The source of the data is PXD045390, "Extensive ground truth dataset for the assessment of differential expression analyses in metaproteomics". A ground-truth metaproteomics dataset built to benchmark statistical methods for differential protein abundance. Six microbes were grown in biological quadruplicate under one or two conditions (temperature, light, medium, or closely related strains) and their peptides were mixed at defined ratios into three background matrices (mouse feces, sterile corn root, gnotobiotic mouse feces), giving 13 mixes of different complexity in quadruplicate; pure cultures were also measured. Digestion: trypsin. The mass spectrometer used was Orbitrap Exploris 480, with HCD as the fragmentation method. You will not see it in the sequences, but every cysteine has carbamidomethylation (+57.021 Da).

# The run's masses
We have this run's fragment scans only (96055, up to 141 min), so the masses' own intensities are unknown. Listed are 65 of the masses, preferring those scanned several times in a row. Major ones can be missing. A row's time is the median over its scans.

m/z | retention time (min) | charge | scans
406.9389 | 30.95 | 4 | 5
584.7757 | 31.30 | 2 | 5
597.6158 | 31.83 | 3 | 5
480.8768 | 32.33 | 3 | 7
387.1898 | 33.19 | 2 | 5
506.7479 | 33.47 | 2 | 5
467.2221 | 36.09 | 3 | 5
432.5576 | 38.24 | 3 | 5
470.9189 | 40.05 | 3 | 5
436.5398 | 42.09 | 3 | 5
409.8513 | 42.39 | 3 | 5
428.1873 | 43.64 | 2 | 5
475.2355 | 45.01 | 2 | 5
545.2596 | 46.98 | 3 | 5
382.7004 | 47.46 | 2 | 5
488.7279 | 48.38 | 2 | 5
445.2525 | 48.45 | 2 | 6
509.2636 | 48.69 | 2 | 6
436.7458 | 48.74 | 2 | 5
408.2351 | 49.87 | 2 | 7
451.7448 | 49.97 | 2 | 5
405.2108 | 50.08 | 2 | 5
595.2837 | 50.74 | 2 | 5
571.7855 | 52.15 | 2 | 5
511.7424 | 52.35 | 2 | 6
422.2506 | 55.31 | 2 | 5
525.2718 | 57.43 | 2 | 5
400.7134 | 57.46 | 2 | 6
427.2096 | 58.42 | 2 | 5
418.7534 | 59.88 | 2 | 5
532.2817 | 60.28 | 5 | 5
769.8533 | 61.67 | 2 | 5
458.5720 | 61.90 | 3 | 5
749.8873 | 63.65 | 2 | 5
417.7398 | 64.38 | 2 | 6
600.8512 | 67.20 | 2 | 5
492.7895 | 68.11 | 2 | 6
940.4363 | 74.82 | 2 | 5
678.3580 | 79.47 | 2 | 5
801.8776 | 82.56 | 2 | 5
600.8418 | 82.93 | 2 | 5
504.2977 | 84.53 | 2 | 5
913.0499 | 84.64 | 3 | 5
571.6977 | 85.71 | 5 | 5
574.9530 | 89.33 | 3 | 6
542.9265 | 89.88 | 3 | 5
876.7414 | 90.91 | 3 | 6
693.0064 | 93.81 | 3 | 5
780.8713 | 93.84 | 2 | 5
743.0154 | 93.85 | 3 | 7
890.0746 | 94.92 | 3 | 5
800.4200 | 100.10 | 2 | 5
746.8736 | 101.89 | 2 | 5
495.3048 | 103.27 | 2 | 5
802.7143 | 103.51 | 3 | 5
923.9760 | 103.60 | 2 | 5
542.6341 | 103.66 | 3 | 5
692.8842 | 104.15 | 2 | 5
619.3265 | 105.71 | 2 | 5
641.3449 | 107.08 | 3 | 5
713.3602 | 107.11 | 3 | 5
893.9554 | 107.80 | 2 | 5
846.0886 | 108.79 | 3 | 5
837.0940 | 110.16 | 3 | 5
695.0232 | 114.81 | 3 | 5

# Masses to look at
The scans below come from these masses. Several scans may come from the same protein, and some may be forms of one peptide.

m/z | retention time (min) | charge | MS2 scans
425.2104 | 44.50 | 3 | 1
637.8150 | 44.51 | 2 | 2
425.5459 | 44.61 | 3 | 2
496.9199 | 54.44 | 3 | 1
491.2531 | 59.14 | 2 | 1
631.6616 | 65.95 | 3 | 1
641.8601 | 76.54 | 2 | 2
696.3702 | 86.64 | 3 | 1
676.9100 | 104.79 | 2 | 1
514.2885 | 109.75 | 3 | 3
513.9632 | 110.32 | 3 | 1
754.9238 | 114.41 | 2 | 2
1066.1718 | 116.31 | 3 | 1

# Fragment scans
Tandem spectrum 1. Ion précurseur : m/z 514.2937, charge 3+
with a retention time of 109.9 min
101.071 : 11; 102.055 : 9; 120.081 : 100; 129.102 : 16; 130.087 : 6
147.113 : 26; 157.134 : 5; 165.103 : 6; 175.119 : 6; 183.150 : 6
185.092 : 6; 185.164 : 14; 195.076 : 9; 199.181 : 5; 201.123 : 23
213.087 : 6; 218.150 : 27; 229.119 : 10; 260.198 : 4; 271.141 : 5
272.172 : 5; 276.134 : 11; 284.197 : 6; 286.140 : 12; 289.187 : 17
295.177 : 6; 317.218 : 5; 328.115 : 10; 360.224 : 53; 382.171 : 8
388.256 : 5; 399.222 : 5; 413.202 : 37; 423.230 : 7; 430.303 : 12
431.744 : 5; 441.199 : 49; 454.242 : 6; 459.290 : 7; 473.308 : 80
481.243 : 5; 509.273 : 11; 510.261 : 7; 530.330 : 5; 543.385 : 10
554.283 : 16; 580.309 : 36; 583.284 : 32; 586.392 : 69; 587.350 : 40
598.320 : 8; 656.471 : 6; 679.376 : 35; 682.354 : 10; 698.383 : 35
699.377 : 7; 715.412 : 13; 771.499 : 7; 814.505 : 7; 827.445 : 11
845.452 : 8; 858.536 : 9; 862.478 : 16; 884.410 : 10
ID: RPEAEVSDLLGLLK selected as M+1
Reliability: 90%
Runners-up: none close
Assigned peaks:
  102.06 immonium E
  129.10 y1-H2O
  130.09 y1-NH3
  147.11 y1
  260.20 y2
  430.30 y4
  454.24 b4
  543.39 y5
  583.28 b5
  656.47 y6
  682.35 b6
  771.50 y7
  858.54 y8
  884.41 b8

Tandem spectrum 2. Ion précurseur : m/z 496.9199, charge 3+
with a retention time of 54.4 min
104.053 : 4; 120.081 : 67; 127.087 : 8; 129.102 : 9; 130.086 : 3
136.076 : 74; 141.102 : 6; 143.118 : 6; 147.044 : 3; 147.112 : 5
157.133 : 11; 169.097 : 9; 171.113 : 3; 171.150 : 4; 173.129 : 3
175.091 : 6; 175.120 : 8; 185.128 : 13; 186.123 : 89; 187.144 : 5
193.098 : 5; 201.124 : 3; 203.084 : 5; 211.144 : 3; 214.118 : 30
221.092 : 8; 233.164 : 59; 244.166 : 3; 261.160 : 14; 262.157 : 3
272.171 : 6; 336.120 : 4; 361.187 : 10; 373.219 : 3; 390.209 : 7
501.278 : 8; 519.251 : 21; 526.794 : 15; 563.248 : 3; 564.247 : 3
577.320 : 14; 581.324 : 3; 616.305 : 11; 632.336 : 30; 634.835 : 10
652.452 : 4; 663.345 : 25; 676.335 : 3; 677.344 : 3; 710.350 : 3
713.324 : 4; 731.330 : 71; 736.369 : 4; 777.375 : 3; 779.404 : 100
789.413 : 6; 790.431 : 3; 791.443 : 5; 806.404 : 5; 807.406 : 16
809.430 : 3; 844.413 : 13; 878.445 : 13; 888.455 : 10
ID: YGDTPEVERPLGR
Reliability: 90%
Runners-up: none close
Assigned peaks:
  136.08 immonium Y
  175.12 y1
  193.10 a2
  203.08 b2-H2O
  221.09 b2
  336.12 b3
  526.79 y9^2
  577.32 y10^2
  634.84 y11^2
  663.35 y12^2
Probably co-isolated: NVFIEQSR (2+, m/z 496.76): b2 214.12, b3 361.19, y3 390.21, y4 519.25, y5 632.34, y6 779.40

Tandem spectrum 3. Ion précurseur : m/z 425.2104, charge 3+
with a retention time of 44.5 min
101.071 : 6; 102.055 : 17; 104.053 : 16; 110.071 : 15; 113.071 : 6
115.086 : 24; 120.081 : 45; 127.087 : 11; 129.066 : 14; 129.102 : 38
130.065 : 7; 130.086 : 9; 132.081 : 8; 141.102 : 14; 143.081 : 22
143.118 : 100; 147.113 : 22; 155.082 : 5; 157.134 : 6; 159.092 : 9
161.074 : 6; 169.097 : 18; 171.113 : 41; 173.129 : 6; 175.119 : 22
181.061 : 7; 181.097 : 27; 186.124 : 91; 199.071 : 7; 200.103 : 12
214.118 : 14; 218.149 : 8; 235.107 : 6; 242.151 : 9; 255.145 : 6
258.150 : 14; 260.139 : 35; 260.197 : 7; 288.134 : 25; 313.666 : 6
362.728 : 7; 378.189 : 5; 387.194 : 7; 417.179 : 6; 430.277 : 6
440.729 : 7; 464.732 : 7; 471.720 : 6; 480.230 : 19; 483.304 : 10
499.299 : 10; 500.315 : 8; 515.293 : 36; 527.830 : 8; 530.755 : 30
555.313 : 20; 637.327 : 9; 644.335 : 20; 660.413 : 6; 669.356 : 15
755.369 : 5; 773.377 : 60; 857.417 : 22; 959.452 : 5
ID: NVTWEEPKDR
Reliability: 99%
Runners-up: none close
Assigned peaks:
  102.06 immonium E
  159.09 immonium W
  175.12 y1
  186.12 a2
  214.12 b2
  258.15 y4^2
  313.67 y5-H2O^2
  378.19 y6-H2O^2
  387.19 y6^2
  417.18 TWE internal
  471.72 y7-NH3^2
  480.23 y7^2
  515.29 y4
  530.76 y8^2
  644.34 y5
  755.37 y6-H2O
  773.38 y6
  959.45 y7

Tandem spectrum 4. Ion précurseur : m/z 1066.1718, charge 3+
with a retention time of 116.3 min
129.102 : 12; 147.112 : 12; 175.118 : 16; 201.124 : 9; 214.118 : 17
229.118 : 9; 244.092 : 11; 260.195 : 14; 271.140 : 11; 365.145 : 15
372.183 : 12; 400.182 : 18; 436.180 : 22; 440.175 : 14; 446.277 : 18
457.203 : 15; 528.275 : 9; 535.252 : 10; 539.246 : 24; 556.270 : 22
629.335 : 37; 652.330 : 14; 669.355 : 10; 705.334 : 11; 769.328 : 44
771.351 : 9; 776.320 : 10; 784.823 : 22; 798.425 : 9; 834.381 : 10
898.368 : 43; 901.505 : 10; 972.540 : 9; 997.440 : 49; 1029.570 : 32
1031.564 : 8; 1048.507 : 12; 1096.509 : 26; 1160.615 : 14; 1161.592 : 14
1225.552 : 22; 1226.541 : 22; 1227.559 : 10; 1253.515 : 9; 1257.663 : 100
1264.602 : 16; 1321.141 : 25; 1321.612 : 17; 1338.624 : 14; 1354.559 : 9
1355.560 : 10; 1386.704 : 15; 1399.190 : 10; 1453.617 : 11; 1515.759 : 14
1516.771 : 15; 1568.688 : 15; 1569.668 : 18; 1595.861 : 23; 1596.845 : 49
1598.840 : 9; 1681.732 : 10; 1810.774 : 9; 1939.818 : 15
ID: VNENTGGEEHDATVDIEEPMGADNLLWLK
Reliability: 90%
Runners-up: none close
Assigned peaks:
  129.10 y1-H2O
  147.11 y1
  214.12 b2
  244.09 GGE internal
  260.20 y2
  440.18 b4-NH3
  446.28 y3
  457.20 b4
  629.34 y11^2
  776.32 b15-NH3^2
  784.82 b15^2
  901.51 y7
  972.54 y8
  1029.57 y9
  1160.62 y10
  1253.52 b12
  1257.66 y11
  1354.56 b13
  1355.56 b13 iso1
  1386.70 y12
  1453.62 b14
  1515.76 y13
  1516.77 y13 iso1
  1681.73 b16
  1810.77 b17
  1939.82 b18
Probably co-isolated: VGNEGVITVEEAKTAETELEVVEGM[Oxidation]QFDR (3+, m/z 1065.85): y1 175.12, b3 271.14, b4 400.18, b6 556.27, b7 669.36, y6 769.33, y7 898.37, y8 997.44, y9 1096.51, y10 1225.55

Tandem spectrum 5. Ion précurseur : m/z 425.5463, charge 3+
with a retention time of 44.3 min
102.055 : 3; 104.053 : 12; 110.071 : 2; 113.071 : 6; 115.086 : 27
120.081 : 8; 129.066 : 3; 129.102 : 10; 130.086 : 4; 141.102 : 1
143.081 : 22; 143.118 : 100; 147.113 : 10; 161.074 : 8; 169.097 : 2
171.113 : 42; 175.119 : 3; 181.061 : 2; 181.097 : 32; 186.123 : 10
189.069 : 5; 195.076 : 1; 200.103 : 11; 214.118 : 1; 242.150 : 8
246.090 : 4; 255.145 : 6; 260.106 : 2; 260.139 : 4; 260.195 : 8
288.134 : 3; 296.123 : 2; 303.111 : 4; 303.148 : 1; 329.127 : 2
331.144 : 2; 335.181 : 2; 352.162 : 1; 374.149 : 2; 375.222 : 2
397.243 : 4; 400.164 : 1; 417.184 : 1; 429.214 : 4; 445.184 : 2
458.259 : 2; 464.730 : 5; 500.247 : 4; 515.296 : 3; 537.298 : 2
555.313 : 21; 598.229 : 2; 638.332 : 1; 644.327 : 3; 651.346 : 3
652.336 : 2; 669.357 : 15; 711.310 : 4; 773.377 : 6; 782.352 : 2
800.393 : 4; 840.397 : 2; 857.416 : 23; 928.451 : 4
ID: NVTWEEPKDR selected as M+1
Reliability: 60%
Runners-up: something else (40%)
Assigned peaks:
  102.06 immonium E
  175.12 y1
  186.12 a2
  214.12 b2
  515.30 y4
  644.33 y5
  773.38 y6

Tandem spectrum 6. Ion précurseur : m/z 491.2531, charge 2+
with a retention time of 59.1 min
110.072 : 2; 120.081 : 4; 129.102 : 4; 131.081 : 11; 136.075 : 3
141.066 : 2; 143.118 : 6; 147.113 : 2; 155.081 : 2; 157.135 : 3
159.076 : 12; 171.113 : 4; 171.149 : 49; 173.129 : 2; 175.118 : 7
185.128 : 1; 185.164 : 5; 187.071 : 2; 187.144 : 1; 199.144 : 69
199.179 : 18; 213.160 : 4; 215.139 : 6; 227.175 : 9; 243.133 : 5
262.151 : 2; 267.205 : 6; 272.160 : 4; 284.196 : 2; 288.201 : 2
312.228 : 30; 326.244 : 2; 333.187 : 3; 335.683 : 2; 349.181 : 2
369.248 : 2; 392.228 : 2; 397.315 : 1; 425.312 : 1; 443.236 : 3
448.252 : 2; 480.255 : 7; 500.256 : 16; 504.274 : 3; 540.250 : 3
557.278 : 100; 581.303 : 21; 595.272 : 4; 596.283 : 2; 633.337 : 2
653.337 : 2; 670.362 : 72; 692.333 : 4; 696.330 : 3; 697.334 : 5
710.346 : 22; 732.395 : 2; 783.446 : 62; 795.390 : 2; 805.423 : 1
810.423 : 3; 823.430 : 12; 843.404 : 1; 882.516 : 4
ID: SALETFASR
Reliability: 99%
Runners-up: none close
Assigned peaks:
  120.08 immonium F
  131.08 a2
  141.07 b2-H2O
  159.08 b2
  175.12 y1
  262.15 y2
  272.16 b3
  333.19 y3
  480.26 y4
  581.30 y5
  692.33 y6-H2O
  710.35 y6
  805.42 y7-H2O
  823.43 y7
Probably co-isolated: VVILGGGPNR (2+, m/z 491.30): b2 199.14, b3 312.23, b4 425.31, y4 443.24, y5 500.26, y6 557.28, y7 670.36, y8 783.45, y9 882.52

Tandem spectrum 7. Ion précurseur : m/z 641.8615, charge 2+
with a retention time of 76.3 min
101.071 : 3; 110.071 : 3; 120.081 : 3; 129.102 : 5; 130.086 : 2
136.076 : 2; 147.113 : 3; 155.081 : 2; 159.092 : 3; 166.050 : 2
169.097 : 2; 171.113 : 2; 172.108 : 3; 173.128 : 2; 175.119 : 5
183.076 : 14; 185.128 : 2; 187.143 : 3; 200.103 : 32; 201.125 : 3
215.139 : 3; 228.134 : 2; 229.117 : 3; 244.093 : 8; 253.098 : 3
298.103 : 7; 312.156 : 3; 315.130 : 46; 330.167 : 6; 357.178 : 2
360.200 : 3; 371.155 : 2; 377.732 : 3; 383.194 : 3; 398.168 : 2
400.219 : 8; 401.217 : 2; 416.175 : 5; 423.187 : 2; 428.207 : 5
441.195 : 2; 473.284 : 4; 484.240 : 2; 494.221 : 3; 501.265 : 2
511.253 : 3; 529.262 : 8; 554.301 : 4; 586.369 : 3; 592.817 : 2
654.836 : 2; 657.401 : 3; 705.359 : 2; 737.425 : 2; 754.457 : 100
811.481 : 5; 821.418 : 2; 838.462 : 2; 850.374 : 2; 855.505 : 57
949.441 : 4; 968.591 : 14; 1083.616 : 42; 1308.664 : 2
ID: AQDITPALINAR
Reliability: 99%
Runners-up: none close
Assigned peaks:
  101.07 immonium Q
  169.10 PA internal
  172.11 a2
  175.12 y1
  183.08 b2-NH3
  185.13 AL internal
  187.14 IT-CO internal
  200.10 b2
  201.13 DI-CO internal
  215.14 IT internal
  228.13 IN internal
  229.12 DI internal
  244.09 QD internal
  298.10 b3-NH3
  312.16 DIT-H2O internal
  315.13 b3
  330.17 DIT internal
  357.18 QDI internal
  360.20 y3
  377.73 y7^2
  473.28 y4
  501.27 a5
  511.25 b5-H2O
  529.26 b5
  586.37 y5
  657.40 y6
  737.43 y7-NH3
  754.46 y7
  855.51 y8
  968.59 y9
  1083.62 y10

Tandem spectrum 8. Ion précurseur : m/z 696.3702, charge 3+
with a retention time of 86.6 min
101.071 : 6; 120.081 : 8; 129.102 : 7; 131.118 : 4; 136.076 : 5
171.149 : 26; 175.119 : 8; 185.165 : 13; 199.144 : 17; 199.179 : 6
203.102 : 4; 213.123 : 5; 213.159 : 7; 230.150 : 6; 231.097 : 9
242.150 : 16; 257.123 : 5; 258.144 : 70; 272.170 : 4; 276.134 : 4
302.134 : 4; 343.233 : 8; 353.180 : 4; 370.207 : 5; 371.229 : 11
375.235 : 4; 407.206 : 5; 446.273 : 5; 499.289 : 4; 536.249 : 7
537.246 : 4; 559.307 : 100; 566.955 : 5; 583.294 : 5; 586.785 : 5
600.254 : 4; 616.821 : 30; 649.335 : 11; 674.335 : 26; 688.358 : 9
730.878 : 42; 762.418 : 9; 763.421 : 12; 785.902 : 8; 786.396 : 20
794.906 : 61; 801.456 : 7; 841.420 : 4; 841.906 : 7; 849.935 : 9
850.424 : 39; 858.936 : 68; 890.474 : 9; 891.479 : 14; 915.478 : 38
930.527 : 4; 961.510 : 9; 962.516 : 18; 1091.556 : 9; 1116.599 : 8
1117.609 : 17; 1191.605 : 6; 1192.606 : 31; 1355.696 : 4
ID: SGIIQQLDDPTTIYNRPR
Reliability: 99%
Runners-up: none close
Assigned peaks:
  101.07 immonium Q
  136.08 immonium Y
  175.12 y1
  203.10 TT internal
  230.15 a3
  242.15 IQ internal
  257.12 QQ internal
  258.14 b3
  272.17 y2
  343.23 a4
  370.21 IQQ internal
  371.23 b4
  499.29 b5
  559.31 y9^2
  616.82 y10^2
  674.34 y11^2
  688.36 y5-NH3
  730.88 y12^2
  785.90 y13-H2O^2
  786.40 y13-NH3^2
  794.91 y13^2
  849.94 y14-H2O^2
  850.42 y14-NH3^2
  858.94 y14^2
  915.48 y15^2
  1117.61 y9
Probably co-isolated: VVTEAQIIETMR (2+, m/z 695.37): b2 199.14, y3 407.21, y4 536.25, y5 649.34, y6 762.42, y7 890.47, y8 961.51, y10 1191.61

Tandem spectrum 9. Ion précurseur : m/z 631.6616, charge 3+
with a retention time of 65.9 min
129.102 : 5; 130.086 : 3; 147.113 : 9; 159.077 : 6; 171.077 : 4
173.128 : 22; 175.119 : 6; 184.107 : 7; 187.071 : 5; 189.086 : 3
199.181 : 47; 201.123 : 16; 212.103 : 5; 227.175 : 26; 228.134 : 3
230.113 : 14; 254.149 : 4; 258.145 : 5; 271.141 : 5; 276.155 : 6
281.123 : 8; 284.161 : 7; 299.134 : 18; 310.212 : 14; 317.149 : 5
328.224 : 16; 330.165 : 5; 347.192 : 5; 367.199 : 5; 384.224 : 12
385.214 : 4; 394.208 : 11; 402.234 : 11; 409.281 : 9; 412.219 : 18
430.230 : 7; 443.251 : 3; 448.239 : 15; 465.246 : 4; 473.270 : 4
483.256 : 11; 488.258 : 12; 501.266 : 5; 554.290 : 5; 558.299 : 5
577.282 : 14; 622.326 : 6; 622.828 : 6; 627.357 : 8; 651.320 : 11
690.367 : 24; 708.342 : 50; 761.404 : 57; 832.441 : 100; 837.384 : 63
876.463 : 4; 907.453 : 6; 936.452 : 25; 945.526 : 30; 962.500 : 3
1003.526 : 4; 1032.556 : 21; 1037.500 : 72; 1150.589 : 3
ID: unassigned
Several fragments fit a peptide of similar m/z: AGTSLAALETAEK (2+, m/z 631.34): y1 147.11, b3 230.11, y2 276.16, y3 347.19, b5 430.23, y4 448.24, b6 501.27, y5 577.28, y6 690.37, y7 761.40, y8 832.44, y9 945.53, y10 1032.56

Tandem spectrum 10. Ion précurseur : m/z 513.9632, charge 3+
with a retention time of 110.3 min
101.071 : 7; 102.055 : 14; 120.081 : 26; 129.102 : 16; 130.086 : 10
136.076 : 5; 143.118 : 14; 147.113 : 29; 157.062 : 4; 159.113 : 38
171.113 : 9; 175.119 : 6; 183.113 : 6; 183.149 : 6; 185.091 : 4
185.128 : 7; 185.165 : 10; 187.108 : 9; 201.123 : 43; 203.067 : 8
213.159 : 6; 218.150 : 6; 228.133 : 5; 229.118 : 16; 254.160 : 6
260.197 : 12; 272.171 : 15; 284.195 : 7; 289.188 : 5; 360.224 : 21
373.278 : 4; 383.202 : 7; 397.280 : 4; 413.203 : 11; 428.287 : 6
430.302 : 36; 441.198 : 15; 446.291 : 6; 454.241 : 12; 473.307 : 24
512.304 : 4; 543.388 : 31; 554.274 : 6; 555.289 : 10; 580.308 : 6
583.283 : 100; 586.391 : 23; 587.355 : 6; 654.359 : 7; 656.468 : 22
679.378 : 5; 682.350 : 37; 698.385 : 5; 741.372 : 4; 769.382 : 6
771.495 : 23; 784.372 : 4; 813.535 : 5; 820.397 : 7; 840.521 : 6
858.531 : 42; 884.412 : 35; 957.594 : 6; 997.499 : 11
ID: RPEAEVSDLLGLLK
Reliability: 99%
Runners-up: none close
Assigned peaks:
  102.06 immonium E
  129.10 y1-H2O
  130.09 y1-NH3
  143.12 LG-CO internal
  147.11 y1
  159.11 VS-CO internal
  171.11 LG internal
  187.11 VS internal
  201.12 EV-CO internal
  203.07 SD internal
  229.12 EV internal
  254.16 b2
  260.20 y2
  284.20 LLG internal
  373.28 y3
  383.20 b3
  397.28 LLGL internal
  430.30 y4
  454.24 b4
  543.39 y5
  555.29 a5
  583.28 b5
  654.36 a6
  656.47 y6
  682.35 b6
  769.38 b7
  771.50 y7
  840.52 y8-H2O
  858.53 y8
  884.41 b8
  957.59 y9
  997.50 b9

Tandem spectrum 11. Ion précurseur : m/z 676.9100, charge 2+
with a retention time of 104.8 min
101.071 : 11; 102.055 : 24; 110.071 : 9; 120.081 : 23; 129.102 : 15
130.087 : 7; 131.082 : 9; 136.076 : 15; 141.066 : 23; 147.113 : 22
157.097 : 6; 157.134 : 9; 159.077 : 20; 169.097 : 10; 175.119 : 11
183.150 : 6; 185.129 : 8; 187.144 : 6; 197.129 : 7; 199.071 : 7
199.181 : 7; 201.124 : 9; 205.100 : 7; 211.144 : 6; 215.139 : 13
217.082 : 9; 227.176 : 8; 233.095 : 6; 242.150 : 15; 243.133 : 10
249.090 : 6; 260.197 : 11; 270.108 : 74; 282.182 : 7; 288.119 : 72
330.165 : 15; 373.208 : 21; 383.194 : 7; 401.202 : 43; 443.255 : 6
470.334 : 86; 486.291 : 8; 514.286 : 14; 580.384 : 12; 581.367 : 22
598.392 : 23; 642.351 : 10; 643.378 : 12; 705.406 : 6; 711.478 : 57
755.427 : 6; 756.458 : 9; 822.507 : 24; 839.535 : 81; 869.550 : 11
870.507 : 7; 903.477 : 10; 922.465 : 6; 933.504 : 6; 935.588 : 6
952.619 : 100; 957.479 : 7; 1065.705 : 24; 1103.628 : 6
ID: ASEILQIQPLLK
Reliability: 99%
Runners-up: none close
Assigned peaks:
  101.07 immonium Q
  102.06 immonium E
  129.10 y1-H2O
  130.09 y1-NH3
  131.08 a2
  141.07 b2-H2O
  147.11 y1
  159.08 b2
  183.15 PL-CO internal
  199.07 SE-H2O internal
  199.18 IL-CO internal
  211.14 PL internal
  215.14 EI-CO internal
  217.08 SE internal
  227.18 IL internal
  242.15 LQ internal
  243.13 EI internal
  260.20 y2
  270.11 b3-H2O
  288.12 b3
  330.17 SEI internal
  373.21 a4
  383.19 b4-H2O
  401.20 b4
  470.33 y4
  486.29 a5
  514.29 b5
  581.37 y5-NH3
  598.39 y5
  642.35 b6
  711.48 y6
  755.43 b7
  822.51 y7-NH3
  839.54 y7
  935.59 y8-NH3
  952.62 y8
  1065.71 y9

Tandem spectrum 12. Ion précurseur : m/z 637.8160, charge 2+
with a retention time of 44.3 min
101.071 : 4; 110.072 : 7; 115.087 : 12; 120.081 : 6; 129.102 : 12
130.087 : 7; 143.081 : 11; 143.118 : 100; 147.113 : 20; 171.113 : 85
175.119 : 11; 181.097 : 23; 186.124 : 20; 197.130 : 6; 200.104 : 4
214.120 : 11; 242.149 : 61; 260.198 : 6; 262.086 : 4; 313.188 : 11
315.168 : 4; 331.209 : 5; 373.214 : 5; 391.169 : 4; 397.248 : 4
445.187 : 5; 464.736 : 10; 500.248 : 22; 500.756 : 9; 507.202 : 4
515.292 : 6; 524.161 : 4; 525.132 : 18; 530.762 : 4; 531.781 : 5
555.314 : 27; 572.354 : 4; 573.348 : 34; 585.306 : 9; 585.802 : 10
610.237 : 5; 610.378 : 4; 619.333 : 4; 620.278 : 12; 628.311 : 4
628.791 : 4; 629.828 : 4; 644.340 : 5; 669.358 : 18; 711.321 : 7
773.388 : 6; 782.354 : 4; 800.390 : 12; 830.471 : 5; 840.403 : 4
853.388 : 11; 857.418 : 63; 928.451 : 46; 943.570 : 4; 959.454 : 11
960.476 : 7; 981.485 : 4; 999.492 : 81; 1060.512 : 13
ID: NVTWEEPKDR selected as M+1
Reliability: 80%
Runners-up: something else (20%)
Assigned peaks:
  175.12 y1
  186.12 a2
  214.12 b2
  315.17 b3
  515.29 y4
  530.76 y8^2
  628.31 parent-H2O^2
  628.79 parent-NH3^2
  644.34 y5
  773.39 y6
  959.45 y7
  1060.51 y8

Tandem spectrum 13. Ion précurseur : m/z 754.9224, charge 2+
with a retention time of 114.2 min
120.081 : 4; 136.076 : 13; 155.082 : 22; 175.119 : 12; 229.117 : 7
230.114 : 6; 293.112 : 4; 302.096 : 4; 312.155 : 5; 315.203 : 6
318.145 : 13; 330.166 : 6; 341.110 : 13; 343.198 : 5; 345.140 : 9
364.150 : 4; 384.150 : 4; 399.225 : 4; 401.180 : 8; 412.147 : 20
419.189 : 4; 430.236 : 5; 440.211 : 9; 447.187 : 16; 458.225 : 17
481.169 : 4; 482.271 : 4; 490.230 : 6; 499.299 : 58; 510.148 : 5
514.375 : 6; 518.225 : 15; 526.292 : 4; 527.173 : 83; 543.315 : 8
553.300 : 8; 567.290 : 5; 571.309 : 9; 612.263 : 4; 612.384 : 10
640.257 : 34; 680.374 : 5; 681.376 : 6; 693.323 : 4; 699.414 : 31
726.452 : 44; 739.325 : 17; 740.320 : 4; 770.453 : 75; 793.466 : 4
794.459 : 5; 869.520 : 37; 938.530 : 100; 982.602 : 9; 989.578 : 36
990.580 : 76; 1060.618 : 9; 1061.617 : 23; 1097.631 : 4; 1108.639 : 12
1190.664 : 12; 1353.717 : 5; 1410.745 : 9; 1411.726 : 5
ID: LDTAGIPDPDLIIR
Reliability: 99%
Runners-up: none close
Assigned peaks:
  175.12 y1
  229.12 b2
  230.11 TAG internal
  312.16 b3-H2O
  330.17 b3
  343.20 TAGI internal
  345.14 DTAG internal
  440.21 b5-H2O
  458.23 b5
  514.38 y4
  543.32 a6
  553.30 b6-H2O
  571.31 b6
  726.45 y6
  938.53 y8
  1108.64 y10

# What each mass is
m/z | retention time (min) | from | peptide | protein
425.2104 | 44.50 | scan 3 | NVTWEEPKDR | ATP-binding component of ABC transporter (Q1MFJ1)
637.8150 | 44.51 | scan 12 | NVTWEEPKDR selected as M+1 (uncertain) | ATP-binding component of ABC transporter (Q1MFJ1), if the peptide is right
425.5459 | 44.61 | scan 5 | NVTWEEPKDR selected as M+1 (uncertain) | ATP-binding component of ABC transporter (Q1MFJ1), if the peptide is right
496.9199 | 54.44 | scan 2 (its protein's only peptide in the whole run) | YGDTPEVERPLGR | DUF983 domain-containing protein (Q1MII2) (rests on one peptide)
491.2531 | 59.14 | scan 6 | SALETFASR | uppS
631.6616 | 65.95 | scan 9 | no label | -
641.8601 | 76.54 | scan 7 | AQDITPALINAR | uppS
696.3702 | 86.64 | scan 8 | SGIIQQLDDPTTIYNRPR | ATP-binding component of ABC transporter (Q1MFJ1)
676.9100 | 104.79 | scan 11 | ASEILQIQPLLK | ATP-binding component of ABC transporter (Q1MFJ1)
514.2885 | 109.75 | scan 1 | RPEAEVSDLLGLLK selected as M+1 | uppS
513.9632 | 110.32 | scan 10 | RPEAEVSDLLGLLK | uppS
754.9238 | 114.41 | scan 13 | LDTAGIPDPDLIIR | uppS
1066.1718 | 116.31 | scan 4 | VNENTGGEEHDATVDIEEPMGADNLLWLK | ATP-binding component of ABC transporter (Q1MFJ1)

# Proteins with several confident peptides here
- Scans 1, 6, 7, 10 and 13: 4 peptides of Isoprenyl transferase (uppS, Q1MH50, Rhizobium johnstonii). These scans cover residues 69-82, 161-186 and 223-231 of its 247 residues.
- Scans 3, 4, 8 and 11: 4 peptides of ATP-binding component of ABC transporter (RL2793, Q1MFJ1, Rhizobium johnstonii). These scans cover residues 69-78, 120-131, 212-229 and 293-321 of its 363 residues. Scans 5 and 12 may belong here too.